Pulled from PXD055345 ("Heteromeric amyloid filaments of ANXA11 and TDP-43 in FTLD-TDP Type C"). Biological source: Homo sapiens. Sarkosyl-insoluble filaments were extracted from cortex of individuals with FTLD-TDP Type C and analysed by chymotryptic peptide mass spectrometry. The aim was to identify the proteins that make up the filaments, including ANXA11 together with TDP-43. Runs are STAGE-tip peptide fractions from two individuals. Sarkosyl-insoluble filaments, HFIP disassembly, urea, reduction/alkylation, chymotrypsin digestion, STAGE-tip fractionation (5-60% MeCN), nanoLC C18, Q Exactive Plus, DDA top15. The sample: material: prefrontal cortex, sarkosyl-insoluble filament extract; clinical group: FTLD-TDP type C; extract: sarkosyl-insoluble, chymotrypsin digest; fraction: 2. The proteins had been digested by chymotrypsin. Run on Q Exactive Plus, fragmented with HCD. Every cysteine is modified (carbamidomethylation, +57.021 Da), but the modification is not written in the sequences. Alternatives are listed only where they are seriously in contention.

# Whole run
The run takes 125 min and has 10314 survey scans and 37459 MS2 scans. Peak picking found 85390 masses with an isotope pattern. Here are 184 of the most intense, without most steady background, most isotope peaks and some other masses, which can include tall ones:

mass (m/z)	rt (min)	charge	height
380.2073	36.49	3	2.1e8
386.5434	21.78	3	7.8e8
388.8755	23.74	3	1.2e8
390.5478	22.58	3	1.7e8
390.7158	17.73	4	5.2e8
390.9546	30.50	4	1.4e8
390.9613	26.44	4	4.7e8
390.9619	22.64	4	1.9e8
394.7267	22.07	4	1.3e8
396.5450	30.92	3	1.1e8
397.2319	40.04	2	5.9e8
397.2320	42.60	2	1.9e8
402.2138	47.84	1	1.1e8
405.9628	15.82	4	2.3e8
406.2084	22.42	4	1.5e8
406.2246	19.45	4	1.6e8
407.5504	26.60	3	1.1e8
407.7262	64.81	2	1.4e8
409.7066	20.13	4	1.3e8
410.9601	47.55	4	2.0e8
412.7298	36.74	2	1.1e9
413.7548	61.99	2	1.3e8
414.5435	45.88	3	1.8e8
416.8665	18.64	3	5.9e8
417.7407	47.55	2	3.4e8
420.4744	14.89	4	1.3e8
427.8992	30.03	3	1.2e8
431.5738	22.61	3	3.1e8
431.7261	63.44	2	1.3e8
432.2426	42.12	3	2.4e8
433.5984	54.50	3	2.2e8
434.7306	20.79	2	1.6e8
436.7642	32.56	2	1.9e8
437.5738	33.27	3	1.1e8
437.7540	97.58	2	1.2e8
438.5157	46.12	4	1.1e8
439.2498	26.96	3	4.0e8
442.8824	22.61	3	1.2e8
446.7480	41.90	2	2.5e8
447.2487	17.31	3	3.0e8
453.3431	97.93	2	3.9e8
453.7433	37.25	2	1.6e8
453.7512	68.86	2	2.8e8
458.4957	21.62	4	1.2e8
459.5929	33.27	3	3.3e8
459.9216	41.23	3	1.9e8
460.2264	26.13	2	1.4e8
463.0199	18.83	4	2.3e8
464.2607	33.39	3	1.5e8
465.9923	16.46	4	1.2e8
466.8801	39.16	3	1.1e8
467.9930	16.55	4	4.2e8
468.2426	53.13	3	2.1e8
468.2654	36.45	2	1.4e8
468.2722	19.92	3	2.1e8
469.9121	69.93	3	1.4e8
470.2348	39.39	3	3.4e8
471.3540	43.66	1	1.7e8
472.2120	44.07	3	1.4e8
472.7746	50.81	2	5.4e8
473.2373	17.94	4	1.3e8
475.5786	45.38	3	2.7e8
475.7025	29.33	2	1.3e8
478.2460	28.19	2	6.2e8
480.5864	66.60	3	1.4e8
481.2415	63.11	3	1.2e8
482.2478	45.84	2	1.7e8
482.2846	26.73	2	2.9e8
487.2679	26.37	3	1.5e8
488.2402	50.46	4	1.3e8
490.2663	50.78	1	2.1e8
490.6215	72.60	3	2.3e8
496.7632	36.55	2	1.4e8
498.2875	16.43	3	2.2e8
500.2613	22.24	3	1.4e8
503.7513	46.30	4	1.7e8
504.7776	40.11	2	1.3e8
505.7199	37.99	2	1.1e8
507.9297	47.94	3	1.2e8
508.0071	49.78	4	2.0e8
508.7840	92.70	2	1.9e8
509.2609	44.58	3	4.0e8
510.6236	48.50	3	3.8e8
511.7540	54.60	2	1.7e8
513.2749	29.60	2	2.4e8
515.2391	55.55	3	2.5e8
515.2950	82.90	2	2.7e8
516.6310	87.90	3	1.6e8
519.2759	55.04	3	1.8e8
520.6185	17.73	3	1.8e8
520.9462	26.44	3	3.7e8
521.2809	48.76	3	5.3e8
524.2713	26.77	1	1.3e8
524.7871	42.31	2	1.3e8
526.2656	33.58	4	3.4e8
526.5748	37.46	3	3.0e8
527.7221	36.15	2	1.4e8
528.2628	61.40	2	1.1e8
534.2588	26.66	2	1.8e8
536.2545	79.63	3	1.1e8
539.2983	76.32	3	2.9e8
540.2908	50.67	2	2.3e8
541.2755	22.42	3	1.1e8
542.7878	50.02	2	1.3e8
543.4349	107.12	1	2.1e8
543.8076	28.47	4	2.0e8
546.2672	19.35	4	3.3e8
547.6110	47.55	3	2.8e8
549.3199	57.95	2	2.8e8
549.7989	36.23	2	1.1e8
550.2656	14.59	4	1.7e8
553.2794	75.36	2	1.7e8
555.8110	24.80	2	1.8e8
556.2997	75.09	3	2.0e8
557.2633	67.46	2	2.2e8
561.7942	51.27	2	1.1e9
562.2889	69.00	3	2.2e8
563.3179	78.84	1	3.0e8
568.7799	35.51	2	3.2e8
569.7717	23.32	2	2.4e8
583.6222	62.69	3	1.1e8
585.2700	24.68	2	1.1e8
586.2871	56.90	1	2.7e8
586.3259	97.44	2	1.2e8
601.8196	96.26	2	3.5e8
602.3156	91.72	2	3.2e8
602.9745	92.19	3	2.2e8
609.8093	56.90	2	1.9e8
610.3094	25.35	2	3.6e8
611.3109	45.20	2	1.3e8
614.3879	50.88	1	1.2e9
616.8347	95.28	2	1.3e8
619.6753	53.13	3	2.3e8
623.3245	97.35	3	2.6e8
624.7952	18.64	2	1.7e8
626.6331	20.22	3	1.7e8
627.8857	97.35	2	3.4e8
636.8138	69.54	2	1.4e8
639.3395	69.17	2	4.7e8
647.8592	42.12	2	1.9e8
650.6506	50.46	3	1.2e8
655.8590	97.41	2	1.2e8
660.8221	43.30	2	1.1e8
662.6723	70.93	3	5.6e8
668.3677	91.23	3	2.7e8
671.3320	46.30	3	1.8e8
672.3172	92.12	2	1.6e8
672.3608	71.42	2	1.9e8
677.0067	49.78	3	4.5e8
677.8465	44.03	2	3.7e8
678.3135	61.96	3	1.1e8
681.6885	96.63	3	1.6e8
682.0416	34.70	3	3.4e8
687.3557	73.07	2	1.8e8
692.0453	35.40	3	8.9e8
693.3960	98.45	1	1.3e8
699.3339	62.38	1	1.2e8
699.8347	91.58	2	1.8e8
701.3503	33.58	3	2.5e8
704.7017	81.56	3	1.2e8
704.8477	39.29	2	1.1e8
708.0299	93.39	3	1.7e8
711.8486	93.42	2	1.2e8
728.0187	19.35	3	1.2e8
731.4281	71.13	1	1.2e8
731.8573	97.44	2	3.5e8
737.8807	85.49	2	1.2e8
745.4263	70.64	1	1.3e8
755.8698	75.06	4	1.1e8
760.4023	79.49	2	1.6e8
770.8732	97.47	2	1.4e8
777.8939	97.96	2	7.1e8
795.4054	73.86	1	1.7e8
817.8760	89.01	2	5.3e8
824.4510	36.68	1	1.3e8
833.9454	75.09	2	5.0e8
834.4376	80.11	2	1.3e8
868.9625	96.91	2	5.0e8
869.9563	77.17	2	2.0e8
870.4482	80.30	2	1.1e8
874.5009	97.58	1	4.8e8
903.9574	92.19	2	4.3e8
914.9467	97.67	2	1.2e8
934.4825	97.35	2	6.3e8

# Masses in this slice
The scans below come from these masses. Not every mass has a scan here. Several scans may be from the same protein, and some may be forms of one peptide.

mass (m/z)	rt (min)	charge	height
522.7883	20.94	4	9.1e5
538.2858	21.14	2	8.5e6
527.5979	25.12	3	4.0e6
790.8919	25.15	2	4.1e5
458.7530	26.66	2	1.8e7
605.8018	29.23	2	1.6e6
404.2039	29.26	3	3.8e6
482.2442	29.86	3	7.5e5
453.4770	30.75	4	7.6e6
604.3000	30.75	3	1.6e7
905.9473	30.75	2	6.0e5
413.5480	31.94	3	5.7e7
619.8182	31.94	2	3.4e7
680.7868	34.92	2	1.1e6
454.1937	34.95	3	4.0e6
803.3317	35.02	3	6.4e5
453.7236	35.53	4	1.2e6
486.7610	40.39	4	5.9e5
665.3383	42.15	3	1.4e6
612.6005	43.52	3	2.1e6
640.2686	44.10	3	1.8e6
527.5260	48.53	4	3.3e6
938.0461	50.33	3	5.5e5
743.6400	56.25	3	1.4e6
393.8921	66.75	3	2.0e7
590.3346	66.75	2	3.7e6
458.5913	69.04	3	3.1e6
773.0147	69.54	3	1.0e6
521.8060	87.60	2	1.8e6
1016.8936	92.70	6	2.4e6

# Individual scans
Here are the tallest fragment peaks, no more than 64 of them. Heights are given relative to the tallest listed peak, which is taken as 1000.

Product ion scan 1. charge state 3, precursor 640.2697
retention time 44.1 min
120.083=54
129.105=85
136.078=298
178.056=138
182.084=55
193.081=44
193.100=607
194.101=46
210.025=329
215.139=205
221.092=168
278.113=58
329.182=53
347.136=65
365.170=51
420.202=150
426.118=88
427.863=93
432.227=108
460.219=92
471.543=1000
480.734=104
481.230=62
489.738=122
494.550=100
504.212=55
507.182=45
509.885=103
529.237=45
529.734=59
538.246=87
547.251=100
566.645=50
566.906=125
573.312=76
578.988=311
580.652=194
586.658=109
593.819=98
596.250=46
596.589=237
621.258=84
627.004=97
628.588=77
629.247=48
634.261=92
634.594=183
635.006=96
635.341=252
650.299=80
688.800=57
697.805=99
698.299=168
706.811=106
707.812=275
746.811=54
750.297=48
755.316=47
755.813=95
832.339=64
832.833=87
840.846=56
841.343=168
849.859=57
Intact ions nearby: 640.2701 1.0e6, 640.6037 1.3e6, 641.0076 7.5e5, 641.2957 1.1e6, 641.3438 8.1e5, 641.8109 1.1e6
Shortlist:
1. GYGNDGFDDRMRDGRGM (confidence 90%)
Fragment assignments: y4 = 420.202; y8^2 = 489.738; y9^2 = 547.251; y12^2 = 706.811; y15^2 = 849.859; y15^3 = 566.906; y16^3 = 621.258; b2 = 221.092; b3 = 278.113; b5 = 507.182; b13^2 = 750.297; y8-H2O^2 = 480.734; y8-NH3^2 = 481.230; y9-H2O^2 = 538.246; y10-NH3^2 = 596.250; y12-H2O^2 = 697.805; y12-NH3^2 = 698.299; y13-H2O^2 = 755.316; y13-NH3^2 = 755.813; y15-H2O^2 = 840.846; y15-NH3^2 = 841.343; parent-H2O^3 = 634.261; parent-NH3^3 = 634.594

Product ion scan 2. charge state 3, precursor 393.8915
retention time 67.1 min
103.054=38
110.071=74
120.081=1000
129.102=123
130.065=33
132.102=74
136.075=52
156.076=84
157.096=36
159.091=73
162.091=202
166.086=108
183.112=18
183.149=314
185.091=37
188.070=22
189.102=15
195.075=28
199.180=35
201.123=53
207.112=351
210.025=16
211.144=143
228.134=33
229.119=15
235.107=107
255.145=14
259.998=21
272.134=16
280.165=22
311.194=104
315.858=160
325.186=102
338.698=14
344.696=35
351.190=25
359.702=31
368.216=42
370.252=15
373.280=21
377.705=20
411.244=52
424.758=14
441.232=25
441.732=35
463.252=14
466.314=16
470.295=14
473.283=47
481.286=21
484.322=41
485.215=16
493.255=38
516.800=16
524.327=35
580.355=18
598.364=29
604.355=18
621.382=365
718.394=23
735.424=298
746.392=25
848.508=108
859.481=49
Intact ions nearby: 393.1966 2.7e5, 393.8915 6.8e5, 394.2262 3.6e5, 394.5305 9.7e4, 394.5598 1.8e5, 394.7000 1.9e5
Shortlist:
1. FSPLNPIRVH (confidence 99%)
Fragment assignments: y1 = 156.076; y2 = 255.145; y3 = 411.244; y4 = 524.327; y5 = 621.382; y5^2 = 311.194; y6 = 735.424; y6^2 = 368.216; y7 = 848.508; y7^2 = 424.758; y8^2 = 473.283; y8^3 = 315.858; y9^2 = 516.800; b2 = 235.107; y5-NH3 = 604.355; y6-NH3 = 718.394; y6-NH3^2 = 359.702; a2 = 207.112; int. SP-CO = 157.096; int. PL-CO = 183.149; int. SP = 185.091; int. PL = 211.144; int. LN = 228.134; int. PLN = 325.186; int. PIRV = 466.314; int. NPIR = 481.286; immonium H = 110.071; immonium F = 120.081

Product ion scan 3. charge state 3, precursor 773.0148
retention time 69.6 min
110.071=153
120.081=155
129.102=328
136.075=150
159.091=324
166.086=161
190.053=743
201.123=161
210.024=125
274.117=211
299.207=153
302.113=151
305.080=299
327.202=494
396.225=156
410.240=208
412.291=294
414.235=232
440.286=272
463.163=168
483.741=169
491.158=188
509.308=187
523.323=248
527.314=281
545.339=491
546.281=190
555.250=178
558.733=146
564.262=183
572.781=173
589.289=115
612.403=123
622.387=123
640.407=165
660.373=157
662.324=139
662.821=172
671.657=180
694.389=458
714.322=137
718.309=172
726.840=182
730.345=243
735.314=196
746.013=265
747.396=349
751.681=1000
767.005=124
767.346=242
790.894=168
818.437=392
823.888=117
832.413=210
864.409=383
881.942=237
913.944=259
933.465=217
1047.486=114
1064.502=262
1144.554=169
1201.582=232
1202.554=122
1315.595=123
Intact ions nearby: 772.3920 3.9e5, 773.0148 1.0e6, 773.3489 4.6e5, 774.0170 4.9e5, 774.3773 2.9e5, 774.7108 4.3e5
Shortlist:
1. (ac)-M(ox)DWVM(ox)KHNGPNDASDGTVRL (confidence 99%)
Fragment assignments: y5 = 545.339; y6 = 660.373; y7 = 747.396; y8 = 818.437; y9 = 933.465; y11 = 1144.554; y11^2 = 572.781; y12 = 1201.582; y14^2 = 726.840; y15^2 = 790.894; y16^2 = 864.409; y17^2 = 913.944; y18^3 = 671.657; y19^2 = 1064.502; b1 = 190.053; b2 = 305.080; b3 = 491.158; b8^2 = 558.733; y11-NH3^2 = 564.262; y16-CH4SO^2 = 832.413; y17-CH4SO^2 = 881.942; a3 = 463.163; parent-CH4SO^3 = 751.681; parent-H2O^3 = 767.005; parent-NH3^3 = 767.346; int. TV = 201.123; int. DW-CO = 274.117; int. DW = 302.113; immonium H = 110.071; immonium W = 159.091

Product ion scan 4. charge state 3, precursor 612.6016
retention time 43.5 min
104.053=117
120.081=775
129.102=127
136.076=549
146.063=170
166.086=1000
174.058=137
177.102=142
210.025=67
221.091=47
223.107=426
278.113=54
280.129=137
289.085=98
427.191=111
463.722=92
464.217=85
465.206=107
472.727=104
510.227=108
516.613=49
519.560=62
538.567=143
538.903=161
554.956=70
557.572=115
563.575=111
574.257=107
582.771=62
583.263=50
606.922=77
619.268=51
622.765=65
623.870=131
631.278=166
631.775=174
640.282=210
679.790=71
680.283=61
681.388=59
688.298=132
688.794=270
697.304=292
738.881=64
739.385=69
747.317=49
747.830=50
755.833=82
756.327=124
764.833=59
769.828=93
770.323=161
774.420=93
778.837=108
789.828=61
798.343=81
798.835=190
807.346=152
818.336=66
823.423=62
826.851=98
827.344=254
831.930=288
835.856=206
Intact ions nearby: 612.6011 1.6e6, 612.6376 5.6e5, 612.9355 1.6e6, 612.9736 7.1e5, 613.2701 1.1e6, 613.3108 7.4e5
Shortlist:
1. DRMRRGGDGYDGGYGGF (confidence 90%)
Fragment assignments: y1 = 166.086; y2 = 223.107; y3 = 280.129; b8^2 = 472.727; b10^2 = 582.771; b11^2 = 640.282; b13^2 = 697.304; b14^2 = 778.837; b15^2 = 807.346; b16^2 = 835.856; b8-H2O^2 = 463.722; b8-NH3^2 = 464.217; b10-NH3^2 = 574.257; b11-H2O^2 = 631.278; b11-NH3^2 = 631.775; b13-H2O^2 = 688.298; b13-NH3^2 = 688.794; b14-H2O^2 = 769.828; b14-NH3^2 = 770.323; b15-H2O^2 = 798.343; b15-NH3^2 = 798.835; b16-H2O^2 = 826.851; b16-NH3^2 = 827.344; parent-NH3^3 = 606.922; int. GY = 221.091; int. GGY = 278.113; immonium M = 104.053; immonium F = 120.081; immonium Y = 136.076

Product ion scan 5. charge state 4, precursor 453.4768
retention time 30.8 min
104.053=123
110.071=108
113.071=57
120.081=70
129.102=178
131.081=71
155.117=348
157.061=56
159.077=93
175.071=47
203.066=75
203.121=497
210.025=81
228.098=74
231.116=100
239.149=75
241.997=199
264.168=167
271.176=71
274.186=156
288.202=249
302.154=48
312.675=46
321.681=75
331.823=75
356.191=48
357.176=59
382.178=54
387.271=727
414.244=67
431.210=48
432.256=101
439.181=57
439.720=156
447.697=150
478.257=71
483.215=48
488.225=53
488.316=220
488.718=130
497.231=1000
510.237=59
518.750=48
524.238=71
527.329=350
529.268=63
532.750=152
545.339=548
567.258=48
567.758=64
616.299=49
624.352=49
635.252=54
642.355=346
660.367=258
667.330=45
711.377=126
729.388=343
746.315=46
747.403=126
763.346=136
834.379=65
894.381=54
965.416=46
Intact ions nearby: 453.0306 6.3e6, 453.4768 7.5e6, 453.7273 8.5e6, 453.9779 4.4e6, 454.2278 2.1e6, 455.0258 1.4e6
Compared with scan 3, the neutral mass is about 506.14 Da lighter. The peaks in common include scan 3's y5, y6 and y7.
Shortlist:
1. VMKHNGPNDASDGTVRL (confidence 99%)
Fragment assignments: y2 = 288.202; y3 = 387.271; y4 = 488.316; y5 = 545.339; y6 = 660.367; y7 = 747.403; b2 = 231.116; b6 = 667.330; b8^2 = 439.720; b9^2 = 497.231; b9^3 = 331.823; b10^2 = 532.750; y2-NH3 = 271.176; y5-H2O = 527.329; y5-H2O^2 = 264.168; y6-H2O = 642.355; y6-H2O^2 = 321.681; y7-H2O = 729.388; b4-H2O = 478.257; b9-H2O^2 = 488.225; b9-NH3^2 = 488.718; b10-NH3^2 = 524.238; b11-H2O^2 = 567.258; b11-NH3^2 = 567.758; a2 = 203.121; int. AS-CO = 131.081; int. AS = 159.077; int. SD-CO = 175.071; int. SD = 203.066; int. GTVR = 414.244; immonium M = 104.053; immonium H = 110.071

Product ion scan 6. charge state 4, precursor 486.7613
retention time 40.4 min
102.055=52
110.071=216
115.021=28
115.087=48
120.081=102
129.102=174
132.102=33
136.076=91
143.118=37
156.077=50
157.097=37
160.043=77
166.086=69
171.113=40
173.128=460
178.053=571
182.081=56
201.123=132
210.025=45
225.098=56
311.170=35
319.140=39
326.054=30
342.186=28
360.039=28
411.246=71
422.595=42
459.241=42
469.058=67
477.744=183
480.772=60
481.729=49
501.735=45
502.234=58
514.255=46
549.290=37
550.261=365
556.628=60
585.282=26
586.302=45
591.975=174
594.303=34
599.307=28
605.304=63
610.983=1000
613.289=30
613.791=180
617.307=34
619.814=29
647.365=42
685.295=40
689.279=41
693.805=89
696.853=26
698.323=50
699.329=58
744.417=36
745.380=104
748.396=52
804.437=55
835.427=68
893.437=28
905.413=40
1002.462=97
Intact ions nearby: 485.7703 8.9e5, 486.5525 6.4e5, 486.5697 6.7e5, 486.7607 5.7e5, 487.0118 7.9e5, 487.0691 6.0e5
Shortlist:
1. LGQRPGPYDRPIGGR(me2)GGY (confidence 80%)
Fragment assignments: y1 = 182.081; y6 = 594.303; y8 = 804.437; y9^2 = 480.772; y11^2 = 619.814; y13^2 = 696.853; y14^2 = 745.380; y15^3 = 549.290; y16^3 = 591.975; y17^3 = 610.983; b2 = 171.113; a2 = 143.118; int. GQR = 342.186; immonium Y = 136.076

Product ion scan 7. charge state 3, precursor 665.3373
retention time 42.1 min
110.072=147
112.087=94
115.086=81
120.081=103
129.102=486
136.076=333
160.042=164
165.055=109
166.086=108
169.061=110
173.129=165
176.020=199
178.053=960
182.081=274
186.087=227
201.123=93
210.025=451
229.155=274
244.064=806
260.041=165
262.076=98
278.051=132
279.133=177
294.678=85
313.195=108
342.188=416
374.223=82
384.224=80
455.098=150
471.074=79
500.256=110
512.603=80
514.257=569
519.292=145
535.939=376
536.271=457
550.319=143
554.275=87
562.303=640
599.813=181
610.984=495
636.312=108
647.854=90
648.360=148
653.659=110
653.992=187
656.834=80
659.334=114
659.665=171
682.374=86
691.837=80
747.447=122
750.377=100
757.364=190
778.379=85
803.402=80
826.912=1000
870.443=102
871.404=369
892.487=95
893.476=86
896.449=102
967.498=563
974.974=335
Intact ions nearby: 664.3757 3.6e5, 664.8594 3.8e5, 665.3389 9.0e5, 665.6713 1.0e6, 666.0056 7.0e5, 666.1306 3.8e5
Shortlist:
1. GQRPGPYDRPIGGR(me2)GGYY (confidence 35%)
Fragment assignments: y1 = 182.081; y7 = 757.364; y8 = 870.443; y9 = 967.498; y10^2 = 562.303; y14^2 = 778.379; y15^2 = 826.912; b2 = 186.087; b3 = 342.188; b8 = 871.404; b9^2 = 514.257; y16-NH3^2 = 896.449; b2-NH3 = 169.061; b10-NH3^2 = 554.275; parent-H2O^3 = 659.334; parent-NH3^3 = 659.665; immonium R-NH3 = 112.087; immonium Y = 136.076

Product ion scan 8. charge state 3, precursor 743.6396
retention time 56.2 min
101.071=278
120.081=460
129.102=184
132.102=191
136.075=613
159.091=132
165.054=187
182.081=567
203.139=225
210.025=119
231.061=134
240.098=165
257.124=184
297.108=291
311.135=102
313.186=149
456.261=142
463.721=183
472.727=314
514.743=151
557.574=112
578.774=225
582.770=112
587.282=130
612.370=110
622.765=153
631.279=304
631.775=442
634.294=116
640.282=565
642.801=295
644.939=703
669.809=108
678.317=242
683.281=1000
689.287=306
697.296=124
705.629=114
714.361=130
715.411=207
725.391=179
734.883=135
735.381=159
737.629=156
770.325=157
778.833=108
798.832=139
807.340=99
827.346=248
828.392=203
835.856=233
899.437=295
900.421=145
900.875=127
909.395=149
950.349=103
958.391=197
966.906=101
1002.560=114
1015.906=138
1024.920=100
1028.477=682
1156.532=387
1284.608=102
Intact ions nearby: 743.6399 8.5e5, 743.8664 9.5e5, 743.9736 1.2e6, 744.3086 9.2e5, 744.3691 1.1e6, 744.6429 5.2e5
Relative to scan 4, the neutral mass is about 393.11 Da heavier. Shared peaks include that scan's b8^2, b10^2, b11^2, b13^2, b14^2, b15^2 and b16^2.
Shortlist:
1. DRMRRGGDGYDGGYGGFDDY (confidence 99%)
Fragment assignments: y1 = 182.081; y2 = 297.108; y9 = 950.349; b8^2 = 472.727; b10^2 = 582.770; b11^2 = 640.282; b13^2 = 697.296; b14^2 = 778.833; b15^2 = 807.340; b16^2 = 835.856; b17^2 = 909.395; b18^2 = 966.906; b8-H2O^2 = 463.721; b11-H2O^2 = 631.279; b11-NH3^2 = 631.775; b14-NH3^2 = 770.325; b15-NH3^2 = 798.832; b16-NH3^2 = 827.346; b17-NH3^2 = 900.875; b18-NH3^2 = 958.391; b19-NH3^2 = 1015.906; parent-H2O^3 = 737.629; int. DD = 231.061; immonium F = 120.081; immonium Y = 136.075
Further peaks fit a co-eluting peptide: LWREENAEQQAL, charge 2, m/z 743.87; its peaks: y1 = 132.102; y2 = 203.139; b5 = 714.361; b7 = 899.437; b8 = 1028.477; b9 = 1156.532

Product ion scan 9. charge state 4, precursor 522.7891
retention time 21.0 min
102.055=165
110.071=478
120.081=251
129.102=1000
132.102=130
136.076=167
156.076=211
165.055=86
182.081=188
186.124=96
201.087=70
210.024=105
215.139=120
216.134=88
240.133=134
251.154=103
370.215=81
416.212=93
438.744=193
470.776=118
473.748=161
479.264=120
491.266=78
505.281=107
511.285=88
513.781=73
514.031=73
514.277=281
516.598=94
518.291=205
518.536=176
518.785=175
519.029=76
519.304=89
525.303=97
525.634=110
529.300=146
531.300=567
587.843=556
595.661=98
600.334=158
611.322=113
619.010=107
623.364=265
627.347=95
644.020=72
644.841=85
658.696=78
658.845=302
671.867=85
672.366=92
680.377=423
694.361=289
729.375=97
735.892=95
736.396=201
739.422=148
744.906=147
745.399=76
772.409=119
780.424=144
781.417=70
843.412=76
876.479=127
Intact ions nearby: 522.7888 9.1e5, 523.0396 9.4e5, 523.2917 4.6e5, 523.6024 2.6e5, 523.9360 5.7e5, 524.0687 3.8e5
Shortlist:
1. ASKEIAENALGKHKERIGH (confidence 99%)
Fragment assignments: y1 = 156.076; y5 = 611.322; y6 = 739.422; y6^2 = 370.215; y7 = 876.479; y7^2 = 438.744; y9^2 = 531.300; y10^2 = 587.843; y11^2 = 623.364; y12^2 = 680.377; y13^2 = 744.906; y14^2 = 780.424; y17^3 = 644.020; b4 = 416.212; b5 = 529.300; b6 = 600.334; b7 = 729.375; b8 = 843.412; b10^2 = 514.277; y12-NH3^2 = 671.867; y13-H2O^2 = 735.892; y13-NH3^2 = 736.396; b5-H2O = 511.285; parent-H2O^4 = 518.291; parent-NH3^4 = 518.536; int. GK = 186.124; int. AE = 201.087; int. SK = 216.134; immonium E = 102.055; immonium H = 110.071; parent-NH3^4 iso1 = 518.785; y12-NH3^2 iso1 = 672.366

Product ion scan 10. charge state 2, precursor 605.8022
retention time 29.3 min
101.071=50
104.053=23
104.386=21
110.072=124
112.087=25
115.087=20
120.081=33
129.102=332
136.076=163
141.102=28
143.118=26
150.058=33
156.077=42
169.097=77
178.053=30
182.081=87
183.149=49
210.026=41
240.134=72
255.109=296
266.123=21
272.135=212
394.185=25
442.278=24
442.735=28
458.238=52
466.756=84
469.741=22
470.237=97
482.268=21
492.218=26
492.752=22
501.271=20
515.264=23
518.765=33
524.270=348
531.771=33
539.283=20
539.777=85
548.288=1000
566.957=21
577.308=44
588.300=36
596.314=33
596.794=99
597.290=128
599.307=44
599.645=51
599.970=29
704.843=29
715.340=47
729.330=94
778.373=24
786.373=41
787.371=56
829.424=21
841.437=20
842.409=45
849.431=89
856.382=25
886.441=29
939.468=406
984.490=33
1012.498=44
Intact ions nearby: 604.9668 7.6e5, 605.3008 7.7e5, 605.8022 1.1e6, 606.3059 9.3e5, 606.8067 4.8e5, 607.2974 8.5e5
Shortlist:
1. DRPIGGRGGYY (confidence 99%)
Fragment assignments: y1 = 182.081; y7 = 729.330; y8 = 842.409; y9 = 939.468; y9^2 = 470.237; y10^2 = 548.288; b2 = 272.135; b4 = 482.268; b6 = 596.314; b10^2 = 515.264; y10-NH3^2 = 539.777; b2-NH3 = 255.109; b9-NH3 = 849.431; b10-NH3 = 1012.498; parent-H2O^2 = 596.794; parent-NH3^2 = 597.290; immonium R-NH3 = 112.087; immonium Y = 136.076

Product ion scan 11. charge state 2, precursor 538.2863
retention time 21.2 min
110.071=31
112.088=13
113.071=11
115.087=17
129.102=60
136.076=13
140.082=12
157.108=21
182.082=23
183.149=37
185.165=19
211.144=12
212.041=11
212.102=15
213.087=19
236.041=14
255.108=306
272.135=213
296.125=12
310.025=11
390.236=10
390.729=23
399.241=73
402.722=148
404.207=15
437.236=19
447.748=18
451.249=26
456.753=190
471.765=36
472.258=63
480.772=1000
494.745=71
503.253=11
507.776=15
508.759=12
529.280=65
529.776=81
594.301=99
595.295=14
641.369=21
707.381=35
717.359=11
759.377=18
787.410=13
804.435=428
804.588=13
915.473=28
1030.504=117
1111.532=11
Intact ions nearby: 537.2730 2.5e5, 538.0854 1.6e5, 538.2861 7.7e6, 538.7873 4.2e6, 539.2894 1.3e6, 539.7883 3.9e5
Against scan 10, this peptide measures about 135.03 Da lighter. Shared peaks include scan 10's b2 and y1. Moved by the same mass, divided by the ion's charge: that scan's b10^2 to 447.748 (b9^2 here), y7 to 594.301 (y6 here), y8 to 707.381 (y7 here), y9 to 804.435 (y8 here), y9^2 to 402.722 (y8^2 here).
Shortlist:
1. DRPIGGR(me2)GGY (confidence 85%)
Fragment assignments: y1 = 182.082; y3 = 296.125; y6 = 594.301; y7 = 707.381; y8 = 804.435; y8^2 = 402.722; y9^2 = 480.772; b2 = 272.135; b7^2 = 390.729; b9^2 = 447.748; y8-NH3 = 787.410; y9-NH3^2 = 472.258; b2-NH3 = 255.108; parent-H2O^2 = 529.280; parent-NH3^2 = 529.776; int. PI-CO = 183.149; int. PI = 211.144; immonium R-NH3 = 112.088; immonium Y = 136.076

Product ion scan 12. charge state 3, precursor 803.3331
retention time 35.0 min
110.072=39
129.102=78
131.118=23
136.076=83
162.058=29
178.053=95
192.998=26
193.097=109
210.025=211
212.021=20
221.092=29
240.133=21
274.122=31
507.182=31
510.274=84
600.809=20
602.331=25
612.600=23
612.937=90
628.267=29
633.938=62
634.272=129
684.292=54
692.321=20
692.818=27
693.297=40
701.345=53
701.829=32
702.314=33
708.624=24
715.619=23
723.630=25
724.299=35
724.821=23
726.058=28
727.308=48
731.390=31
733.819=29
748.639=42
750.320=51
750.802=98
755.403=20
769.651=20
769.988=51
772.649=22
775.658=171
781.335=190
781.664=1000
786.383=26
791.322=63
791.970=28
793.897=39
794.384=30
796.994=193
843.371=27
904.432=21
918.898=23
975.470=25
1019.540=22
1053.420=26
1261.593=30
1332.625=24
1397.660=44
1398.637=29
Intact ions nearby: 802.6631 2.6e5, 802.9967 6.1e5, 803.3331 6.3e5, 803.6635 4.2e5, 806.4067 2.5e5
Shortlist: unassigned

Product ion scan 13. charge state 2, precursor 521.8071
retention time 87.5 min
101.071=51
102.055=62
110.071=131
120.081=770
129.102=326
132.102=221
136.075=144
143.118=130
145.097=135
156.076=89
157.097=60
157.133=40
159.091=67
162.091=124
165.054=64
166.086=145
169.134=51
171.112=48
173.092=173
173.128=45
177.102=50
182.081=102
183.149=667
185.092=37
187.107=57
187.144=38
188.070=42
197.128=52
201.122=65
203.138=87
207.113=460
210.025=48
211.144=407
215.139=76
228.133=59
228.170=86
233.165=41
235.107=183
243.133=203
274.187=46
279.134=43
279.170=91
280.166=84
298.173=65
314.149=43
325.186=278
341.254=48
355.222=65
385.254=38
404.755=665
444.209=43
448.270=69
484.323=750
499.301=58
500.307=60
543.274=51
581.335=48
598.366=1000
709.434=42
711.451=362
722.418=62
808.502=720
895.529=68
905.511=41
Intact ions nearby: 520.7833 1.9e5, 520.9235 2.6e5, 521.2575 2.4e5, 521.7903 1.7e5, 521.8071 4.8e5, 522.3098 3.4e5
Relative to scan 2, this peptide measures about 137.05 Da lighter. Shared peaks include that scan's b2. Moved by the same mass, divided by the ion's charge: that scan's y3 to 274.187 (y2 here), y5 to 484.323 (y4 here), y6 to 598.366 (y5 here), y7 to 711.451 (y6 here), y8^2 to 404.755 (y7^2 here).
Shortlist:
1. FSPLNPIRV (confidence 99%)
Fragment assignments: y2 = 274.187; y4 = 484.323; y5 = 598.366; y6 = 711.451; y7 = 808.502; y7^2 = 404.755; y8 = 895.529; y8^2 = 448.270; b2 = 235.107; y5-NH3 = 581.335; b3-H2O = 314.149; a2 = 207.113; int. SP-CO = 157.097; int. PL-CO = 183.149; int. SP = 185.092; int. PL = 211.144; int. LN = 228.133; int. PLN = 325.186; immonium F = 120.081

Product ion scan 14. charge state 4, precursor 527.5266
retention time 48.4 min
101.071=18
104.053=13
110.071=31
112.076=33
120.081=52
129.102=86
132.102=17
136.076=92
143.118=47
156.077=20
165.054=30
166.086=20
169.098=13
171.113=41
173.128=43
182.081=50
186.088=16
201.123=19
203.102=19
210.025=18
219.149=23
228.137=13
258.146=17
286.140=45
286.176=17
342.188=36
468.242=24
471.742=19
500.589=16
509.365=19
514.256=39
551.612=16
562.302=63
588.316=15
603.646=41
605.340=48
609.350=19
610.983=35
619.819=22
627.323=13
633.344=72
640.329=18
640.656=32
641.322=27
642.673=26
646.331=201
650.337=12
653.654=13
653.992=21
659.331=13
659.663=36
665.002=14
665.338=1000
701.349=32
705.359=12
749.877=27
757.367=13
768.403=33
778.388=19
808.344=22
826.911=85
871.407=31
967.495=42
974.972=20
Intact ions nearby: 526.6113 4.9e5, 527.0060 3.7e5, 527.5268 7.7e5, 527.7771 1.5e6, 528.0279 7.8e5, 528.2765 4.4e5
Shortlist:
1. LGQRPGPYDRPIGGR(me2)GGYY (confidence 75%)
2. LGQRPGPYDR(me2)PIGGRGGYY (confidence 5%)
Fragment assignments, assuming the first: y1 = 182.081; y7 = 757.367; y9 = 967.495; y10^2 = 562.302; y11^2 = 619.819; y12^2 = 701.349; y13^2 = 749.877; y14^2 = 778.388; y15^2 = 826.911; y15^3 = 551.612; y16^3 = 603.646; y17^3 = 646.331; y18^3 = 665.338; b2 = 171.113; b4^2 = 228.137; b6 = 609.350; b17^3 = 588.316; b18^3 = 642.673; a2 = 143.118; int. GQ = 186.088; int. GQR = 342.188; immonium Q = 101.071; immonium Y = 136.076

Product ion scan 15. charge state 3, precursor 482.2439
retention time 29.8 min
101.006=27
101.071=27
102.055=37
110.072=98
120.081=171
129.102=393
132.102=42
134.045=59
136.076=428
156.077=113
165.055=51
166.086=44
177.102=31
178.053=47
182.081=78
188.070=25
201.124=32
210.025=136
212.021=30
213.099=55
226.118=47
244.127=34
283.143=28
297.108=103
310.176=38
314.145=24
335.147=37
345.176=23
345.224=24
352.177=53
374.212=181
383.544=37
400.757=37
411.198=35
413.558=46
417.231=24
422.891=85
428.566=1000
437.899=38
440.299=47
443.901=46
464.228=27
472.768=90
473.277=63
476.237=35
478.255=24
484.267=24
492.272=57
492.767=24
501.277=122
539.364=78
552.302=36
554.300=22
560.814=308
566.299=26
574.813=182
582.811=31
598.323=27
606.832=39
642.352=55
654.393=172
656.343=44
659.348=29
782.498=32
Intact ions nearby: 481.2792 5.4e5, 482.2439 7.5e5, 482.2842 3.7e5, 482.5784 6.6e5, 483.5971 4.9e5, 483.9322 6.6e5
Shortlist:
1. RSSRSEIKGFYD (confidence 90%)
Fragment assignments: y1 = 134.045; y2 = 297.108; b6^2 = 352.177; b8^2 = 472.768; b9^2 = 501.277; b10^2 = 574.813; b11^2 = 656.343; b3-NH3 = 314.145; b9-H2O^2 = 492.272; b9-NH3^2 = 492.767; b10-NH3^2 = 566.299; parent-H2O^3 = 476.237; immonium E = 102.055; immonium F = 120.081; immonium Y = 136.076

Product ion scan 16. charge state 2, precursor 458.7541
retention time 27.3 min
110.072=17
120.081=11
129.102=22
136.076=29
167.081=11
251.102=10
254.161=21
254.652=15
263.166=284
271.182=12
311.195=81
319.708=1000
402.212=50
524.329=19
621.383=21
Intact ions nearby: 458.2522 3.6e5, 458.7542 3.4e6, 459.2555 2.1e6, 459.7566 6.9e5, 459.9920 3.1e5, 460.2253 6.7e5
Shortlist:
1. YDPPRRL (confidence 80%)
Fragment assignments: y4^2 = 271.182; y5^2 = 319.708; y4-NH3 = 524.329; y5-NH3 = 621.383; y5-NH3^2 = 311.195; a2 = 251.102; int. PR = 254.161; immonium Y = 136.076

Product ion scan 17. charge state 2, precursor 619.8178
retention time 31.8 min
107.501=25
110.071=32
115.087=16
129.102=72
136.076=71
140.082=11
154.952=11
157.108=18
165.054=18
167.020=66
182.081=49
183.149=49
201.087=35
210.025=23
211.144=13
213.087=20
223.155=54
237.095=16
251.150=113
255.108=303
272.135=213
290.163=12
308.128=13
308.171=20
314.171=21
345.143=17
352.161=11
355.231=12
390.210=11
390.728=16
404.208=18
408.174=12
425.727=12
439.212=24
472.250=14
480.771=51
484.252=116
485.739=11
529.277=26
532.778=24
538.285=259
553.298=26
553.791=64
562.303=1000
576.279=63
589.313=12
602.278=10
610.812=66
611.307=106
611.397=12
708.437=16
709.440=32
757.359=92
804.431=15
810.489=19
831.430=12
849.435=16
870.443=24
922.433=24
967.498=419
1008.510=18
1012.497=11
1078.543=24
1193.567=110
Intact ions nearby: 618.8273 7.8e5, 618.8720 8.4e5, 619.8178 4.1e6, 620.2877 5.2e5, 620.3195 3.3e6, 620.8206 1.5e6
Against scan 10, the neutral mass is about 28.03 Da heavier. Shared peaks include scan 10's b2 and y1. Shifted by that mass, divided by the ion's charge: that scan's b10^2 to 529.277, y7 to 757.359, y8 to 870.443, y9 to 967.498, y9^2 to 484.252.
Shortlist:
1. DRPIGGR(me2)GGYY (confidence 85%)
Fragment assignments: y1 = 182.081; y2 = 345.143; y7 = 757.359; y8 = 870.443; y9 = 967.498; y9^2 = 484.252; y10^2 = 562.303; b2 = 272.135; b7^2 = 390.728; b10^2 = 529.277; y10-NH3^2 = 553.791; b2-NH3 = 255.108; b3-NH3 = 352.161; parent-H2O^2 = 610.812; parent-NH3^2 = 611.307; int. PI-CO = 183.149; int. PI = 211.144; immonium Y = 136.076

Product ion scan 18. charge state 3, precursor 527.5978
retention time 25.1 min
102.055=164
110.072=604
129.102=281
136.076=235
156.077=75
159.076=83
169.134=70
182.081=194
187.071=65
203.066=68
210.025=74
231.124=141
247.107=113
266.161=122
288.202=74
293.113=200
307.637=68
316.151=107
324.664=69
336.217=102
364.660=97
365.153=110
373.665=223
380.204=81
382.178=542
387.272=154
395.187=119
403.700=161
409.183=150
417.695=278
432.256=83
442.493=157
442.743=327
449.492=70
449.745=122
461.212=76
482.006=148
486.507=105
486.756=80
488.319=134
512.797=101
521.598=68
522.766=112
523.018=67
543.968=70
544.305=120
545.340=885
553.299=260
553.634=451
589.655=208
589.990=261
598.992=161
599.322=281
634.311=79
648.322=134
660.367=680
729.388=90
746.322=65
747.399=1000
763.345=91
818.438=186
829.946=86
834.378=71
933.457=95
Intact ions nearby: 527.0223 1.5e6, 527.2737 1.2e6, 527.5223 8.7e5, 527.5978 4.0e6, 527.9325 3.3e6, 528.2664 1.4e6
Relative to scan 5, this peptide measures about 230.11 Da lighter. Recurring here: that scan's y2, y3, y4, y5, y6 and y7. Shifted by that mass, divided by the ion's charge: scan 5's b8^2 to 324.664 (b6^2 here), b9^2 to 382.178 (b7^2 here), b10^2 to 417.695 (b8^2 here).
Shortlist:
1. KHNGPNDASDGTVRL (confidence 99%)
Fragment assignments: y2 = 288.202; y3 = 387.272; y4 = 488.319; y5 = 545.340; y6 = 660.367; y7 = 747.399; y8 = 818.438; y9 = 933.457; b2 = 266.161; b3 = 380.204; b6 = 648.322; b6^2 = 324.664; b7 = 763.345; b7^2 = 382.178; b8 = 834.378; b8^2 = 417.695; b9^2 = 461.212; y7-H2O = 729.388; b6-NH3^2 = 316.151; b7-NH3 = 746.322; b7-NH3^2 = 373.665; b8-NH3^2 = 409.183; parent-H2O^3 = 521.598; int. AS = 159.076; int. DA = 187.071; int. SD = 203.066; immonium H = 110.072

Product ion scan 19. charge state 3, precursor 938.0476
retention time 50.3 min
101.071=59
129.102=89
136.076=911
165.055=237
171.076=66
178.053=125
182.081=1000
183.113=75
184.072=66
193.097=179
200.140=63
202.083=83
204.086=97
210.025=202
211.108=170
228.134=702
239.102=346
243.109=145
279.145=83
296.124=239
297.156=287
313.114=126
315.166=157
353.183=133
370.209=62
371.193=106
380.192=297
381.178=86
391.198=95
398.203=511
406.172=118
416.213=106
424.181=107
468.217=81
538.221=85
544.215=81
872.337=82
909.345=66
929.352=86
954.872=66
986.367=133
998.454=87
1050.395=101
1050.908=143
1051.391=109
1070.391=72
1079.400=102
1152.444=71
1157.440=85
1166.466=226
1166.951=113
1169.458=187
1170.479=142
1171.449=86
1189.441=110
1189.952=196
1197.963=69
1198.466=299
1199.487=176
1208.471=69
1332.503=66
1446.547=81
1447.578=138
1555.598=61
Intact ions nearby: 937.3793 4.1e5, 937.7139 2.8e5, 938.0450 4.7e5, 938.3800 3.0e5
Shortlist:
1. LNSTPGGGSGMGGSGM(ox)GGYGRDGMDNQGGY with an M+2 precursor (confidence 50%)
2. LNSTPGGGSGM(ox)GGSGMGGYGRDGMDNQGGY with an M+2 precursor (confidence 35%)
Fragment assignments, assuming the first: y1 = 182.081; y2 = 239.102; y3 = 296.124; y4 = 424.181; y5 = 538.221; y11 = 1169.458; y14 = 1446.547; y26^2 = 1197.963; b2 = 228.134; b3 = 315.166; b4 = 416.213; y4-H2O = 406.172; y11-NH3 = 1152.444; y26-NH3^2 = 1189.441; b2-NH3 = 211.108; b3-H2O = 297.156; b4-H2O = 398.203; a2 = 200.140; int. NS-H2O = 184.072; int. NS = 202.083; int. NQ = 243.109; immonium Q = 101.071; immonium Y = 136.076; y26-NH3^2 iso1 = 1189.952; y26^2 iso1 = 1198.466

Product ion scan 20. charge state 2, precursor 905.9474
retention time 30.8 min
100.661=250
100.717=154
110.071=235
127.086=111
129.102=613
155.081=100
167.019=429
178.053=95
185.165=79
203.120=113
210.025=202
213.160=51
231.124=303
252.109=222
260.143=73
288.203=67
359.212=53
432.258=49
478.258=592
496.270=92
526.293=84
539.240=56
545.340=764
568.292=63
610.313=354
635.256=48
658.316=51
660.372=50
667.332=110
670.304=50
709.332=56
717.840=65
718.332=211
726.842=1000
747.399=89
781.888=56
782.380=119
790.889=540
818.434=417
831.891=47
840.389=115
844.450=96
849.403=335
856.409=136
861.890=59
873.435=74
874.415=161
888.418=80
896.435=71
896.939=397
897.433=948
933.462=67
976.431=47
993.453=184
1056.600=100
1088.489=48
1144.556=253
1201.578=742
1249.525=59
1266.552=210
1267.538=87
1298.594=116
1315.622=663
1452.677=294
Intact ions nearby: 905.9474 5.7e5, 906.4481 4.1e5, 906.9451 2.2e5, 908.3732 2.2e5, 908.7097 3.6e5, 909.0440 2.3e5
The same neutral mass as scan 5, in a different charge state and at about the same time. Recurring here: scan 5's b6, y2, y5, y6 and y7.
Shortlist:
1. VMKHNGPNDASDGTVRL (confidence 99%)
Fragment assignments: y2 = 288.203; y5 = 545.340; y6 = 660.372; y7 = 747.399; y8 = 818.434; y9 = 933.462; y11 = 1144.556; y12 = 1201.578; y13 = 1315.622; y13^2 = 658.316; y14 = 1452.677; y14^2 = 726.842; y15^2 = 790.889; y16^2 = 856.409; b3 = 359.212; b4 = 496.270; b5 = 610.313; b6 = 667.332; b9 = 993.453; b12 = 1266.552; b16^2 = 840.389; y13-NH3 = 1298.594; y14-H2O^2 = 717.840; y14-NH3^2 = 718.332; y15-H2O^2 = 781.888; y15-NH3^2 = 782.380; b4-H2O = 478.258; b9-NH3 = 976.431; b12-NH3 = 1249.525; b16-NH3^2 = 831.891; a2 = 203.120; parent-H2O^2 = 896.939; parent-NH3^2 = 897.433; int. GP-CO = 127.086; int. GP = 155.081; int. HN = 252.109; int. MK = 260.143; immonium H = 110.071

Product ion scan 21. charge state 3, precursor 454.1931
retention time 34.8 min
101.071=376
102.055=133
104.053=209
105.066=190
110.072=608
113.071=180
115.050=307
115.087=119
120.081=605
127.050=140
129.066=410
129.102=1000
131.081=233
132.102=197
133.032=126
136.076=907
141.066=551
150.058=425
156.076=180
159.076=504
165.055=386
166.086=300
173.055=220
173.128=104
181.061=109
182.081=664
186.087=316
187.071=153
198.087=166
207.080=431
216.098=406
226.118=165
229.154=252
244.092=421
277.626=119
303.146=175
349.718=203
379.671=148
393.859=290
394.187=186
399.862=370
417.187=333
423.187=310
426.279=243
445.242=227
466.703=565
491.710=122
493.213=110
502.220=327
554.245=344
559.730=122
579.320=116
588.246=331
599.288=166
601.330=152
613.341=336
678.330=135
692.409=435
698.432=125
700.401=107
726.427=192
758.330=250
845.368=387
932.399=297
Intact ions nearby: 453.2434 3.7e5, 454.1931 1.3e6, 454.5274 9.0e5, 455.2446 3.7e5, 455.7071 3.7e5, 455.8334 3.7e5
Shortlist:
1. GGAGDASSGFHGGHF (confidence 99%)
Fragment assignments: y1 = 166.086; y2 = 303.146; y4 = 417.187; y5 = 554.245; y5^2 = 277.626; y7 = 758.330; y7^2 = 379.671; y8 = 845.368; y8^2 = 423.187; y9 = 932.399; y9^2 = 466.703; y10^2 = 502.220; y11^2 = 559.730; y12^2 = 588.246; b2 = 115.050; b3 = 186.087; y10-H2O^2 = 493.213; int. AGD = 244.092; immonium H = 110.072; immonium F = 120.081

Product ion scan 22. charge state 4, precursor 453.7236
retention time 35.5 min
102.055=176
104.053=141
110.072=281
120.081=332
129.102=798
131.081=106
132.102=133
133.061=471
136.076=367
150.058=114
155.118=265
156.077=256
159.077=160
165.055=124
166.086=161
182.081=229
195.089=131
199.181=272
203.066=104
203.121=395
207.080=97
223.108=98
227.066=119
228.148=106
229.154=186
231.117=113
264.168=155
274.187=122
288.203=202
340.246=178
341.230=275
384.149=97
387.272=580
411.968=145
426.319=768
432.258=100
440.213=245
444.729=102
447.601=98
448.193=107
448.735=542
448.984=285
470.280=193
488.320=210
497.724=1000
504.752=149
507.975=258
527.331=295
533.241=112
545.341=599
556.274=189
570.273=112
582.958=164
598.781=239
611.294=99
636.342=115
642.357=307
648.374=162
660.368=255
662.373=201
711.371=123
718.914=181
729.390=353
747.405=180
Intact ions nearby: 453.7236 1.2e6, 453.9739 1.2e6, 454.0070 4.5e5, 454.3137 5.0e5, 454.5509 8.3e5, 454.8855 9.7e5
Relative to scan 20, this peptide measures about 0.99 Da heavier. The peaks in common include scan 20's y2, y5, y6 and y7. Moved by the same mass: scan 20's b5 to 611.294.
Shortlist:
1. VMKHN(deam)GPNDASDGTVRL (confidence 95%)
Fragment assignments: y1 = 132.102; y2 = 288.203; y3 = 387.272; y4 = 488.320; y5 = 545.341; y6 = 660.368; y7 = 747.405; b2 = 231.117; b5 = 611.294; b8^2 = 440.213; b9^2 = 497.724; b10^2 = 533.241; y5-H2O = 527.331; y5-H2O^2 = 264.168; y6-H2O = 642.357; y7-H2O = 729.390; a2 = 203.121; int. N(deam)GPN = 384.149; immonium M = 104.053; immonium H = 110.072

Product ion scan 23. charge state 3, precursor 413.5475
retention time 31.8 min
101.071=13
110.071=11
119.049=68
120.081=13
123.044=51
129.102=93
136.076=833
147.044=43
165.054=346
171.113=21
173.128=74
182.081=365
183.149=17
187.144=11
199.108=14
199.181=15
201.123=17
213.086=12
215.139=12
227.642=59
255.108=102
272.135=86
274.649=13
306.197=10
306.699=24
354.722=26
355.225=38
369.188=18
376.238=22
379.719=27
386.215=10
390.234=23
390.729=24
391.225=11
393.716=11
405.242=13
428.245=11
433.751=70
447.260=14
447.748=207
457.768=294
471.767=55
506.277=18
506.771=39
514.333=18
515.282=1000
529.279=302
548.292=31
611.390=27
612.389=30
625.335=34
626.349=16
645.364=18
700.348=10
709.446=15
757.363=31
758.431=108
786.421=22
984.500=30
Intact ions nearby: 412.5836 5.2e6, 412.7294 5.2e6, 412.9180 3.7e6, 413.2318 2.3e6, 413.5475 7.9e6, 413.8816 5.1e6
The same neutral mass as scan 17, in a different charge state and at about the same time. Shared peaks include scan 17's b2, b7^2, b10^2, y1 and y7.
Shortlist:
1. DRPIGGR(me2)GGYY (confidence 85%)
Fragment assignments: y1 = 182.081; y6 = 700.348; y7 = 757.363; b2 = 272.135; b3 = 369.188; b7^2 = 390.729; b9^2 = 447.748; b10^2 = 529.279; b2-NH3 = 255.108; int. IG = 171.113; immonium Y = 136.076

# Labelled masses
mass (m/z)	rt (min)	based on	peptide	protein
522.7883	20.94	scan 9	ASKEIAENALGKHKERIGH	HNRNPH3
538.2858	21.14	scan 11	DRPIGGR(me2)GGY	HNRNPH3
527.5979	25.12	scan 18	KHNGPNDASDGTVRL	HNRNPH3
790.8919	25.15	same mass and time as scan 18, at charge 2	KHNGPNDASDGTVRL	HNRNPH3
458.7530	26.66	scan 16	YDPPRRL (uncertain)	HNRNPH3, if the peptide is right
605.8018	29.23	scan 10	DRPIGGRGGYY	HNRNPH3
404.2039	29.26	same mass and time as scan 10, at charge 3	DRPIGGRGGYY	HNRNPH3
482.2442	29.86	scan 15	RSSRSEIKGFYD	HNRNPH3
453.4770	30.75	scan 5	VMKHNGPNDASDGTVRL	HNRNPH3
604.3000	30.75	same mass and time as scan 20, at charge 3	VMKHNGPNDASDGTVRL	HNRNPH3
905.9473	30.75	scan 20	VMKHNGPNDASDGTVRL	HNRNPH3
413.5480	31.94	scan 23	DRPIGGR(me2)GGYY	HNRNPH3
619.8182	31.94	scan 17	DRPIGGR(me2)GGYY	HNRNPH3
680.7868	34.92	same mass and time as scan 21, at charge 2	GGAGDASSGFHGGHF	HNRNPH3
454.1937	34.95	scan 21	GGAGDASSGFHGGHF	HNRNPH3
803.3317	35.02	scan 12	unknown	-
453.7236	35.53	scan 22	VMKHN(deam)GPNDASDGTVRL	HNRNPH3
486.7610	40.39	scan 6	LGQRPGPYDRPIGGR(me2)GGY (uncertain)	HNRNPH3, if the peptide is right
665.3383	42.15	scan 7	GQRPGPYDRPIGGR(me2)GGYY (only a guess)	HNRNPH3, if the peptide is right
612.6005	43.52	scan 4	DRMRRGGDGYDGGYGGF	HNRNPH3
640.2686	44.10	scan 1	GYGNDGFDDRMRDGRGM	HNRNPH3
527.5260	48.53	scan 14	LGQRPGPYDRPIGGR(me2)GGYY (uncertain)	HNRNPH3, if the peptide is right
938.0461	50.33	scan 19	LNSTPGGGSGMGGSGM(ox)GGYGRDGMDNQGGY with an M+2 precursor (site uncertain)	HNRNPH3
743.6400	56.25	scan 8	DRMRRGGDGYDGGYGGFDDY	HNRNPH3
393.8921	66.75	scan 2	FSPLNPIRVH	HNRNPH3
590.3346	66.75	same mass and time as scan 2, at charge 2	FSPLNPIRVH	HNRNPH3
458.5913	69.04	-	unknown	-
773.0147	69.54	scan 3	(ac)-M(ox)DWVM(ox)KHNGPNDASDGTVRL	HNRNPH3
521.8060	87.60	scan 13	FSPLNPIRV	HNRNPH3
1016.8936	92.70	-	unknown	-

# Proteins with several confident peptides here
- Scans 1, 2, 3, 4, 5, 8, 9, 10, 11, 13, 15, 17, 18, 19, 20, 21, 22 and 23: 14 peptides of Heterogeneous nuclear ribonucleoprotein H3 (HNRNPH3, P31942). These scans cover residues 1-20, 65-83, 90-101, 115-125, 134-153, 160-176, 182-196, 215-224 and 267-296 of its 346 residues. Scans 6, 7, 14 and 16 may belong here too.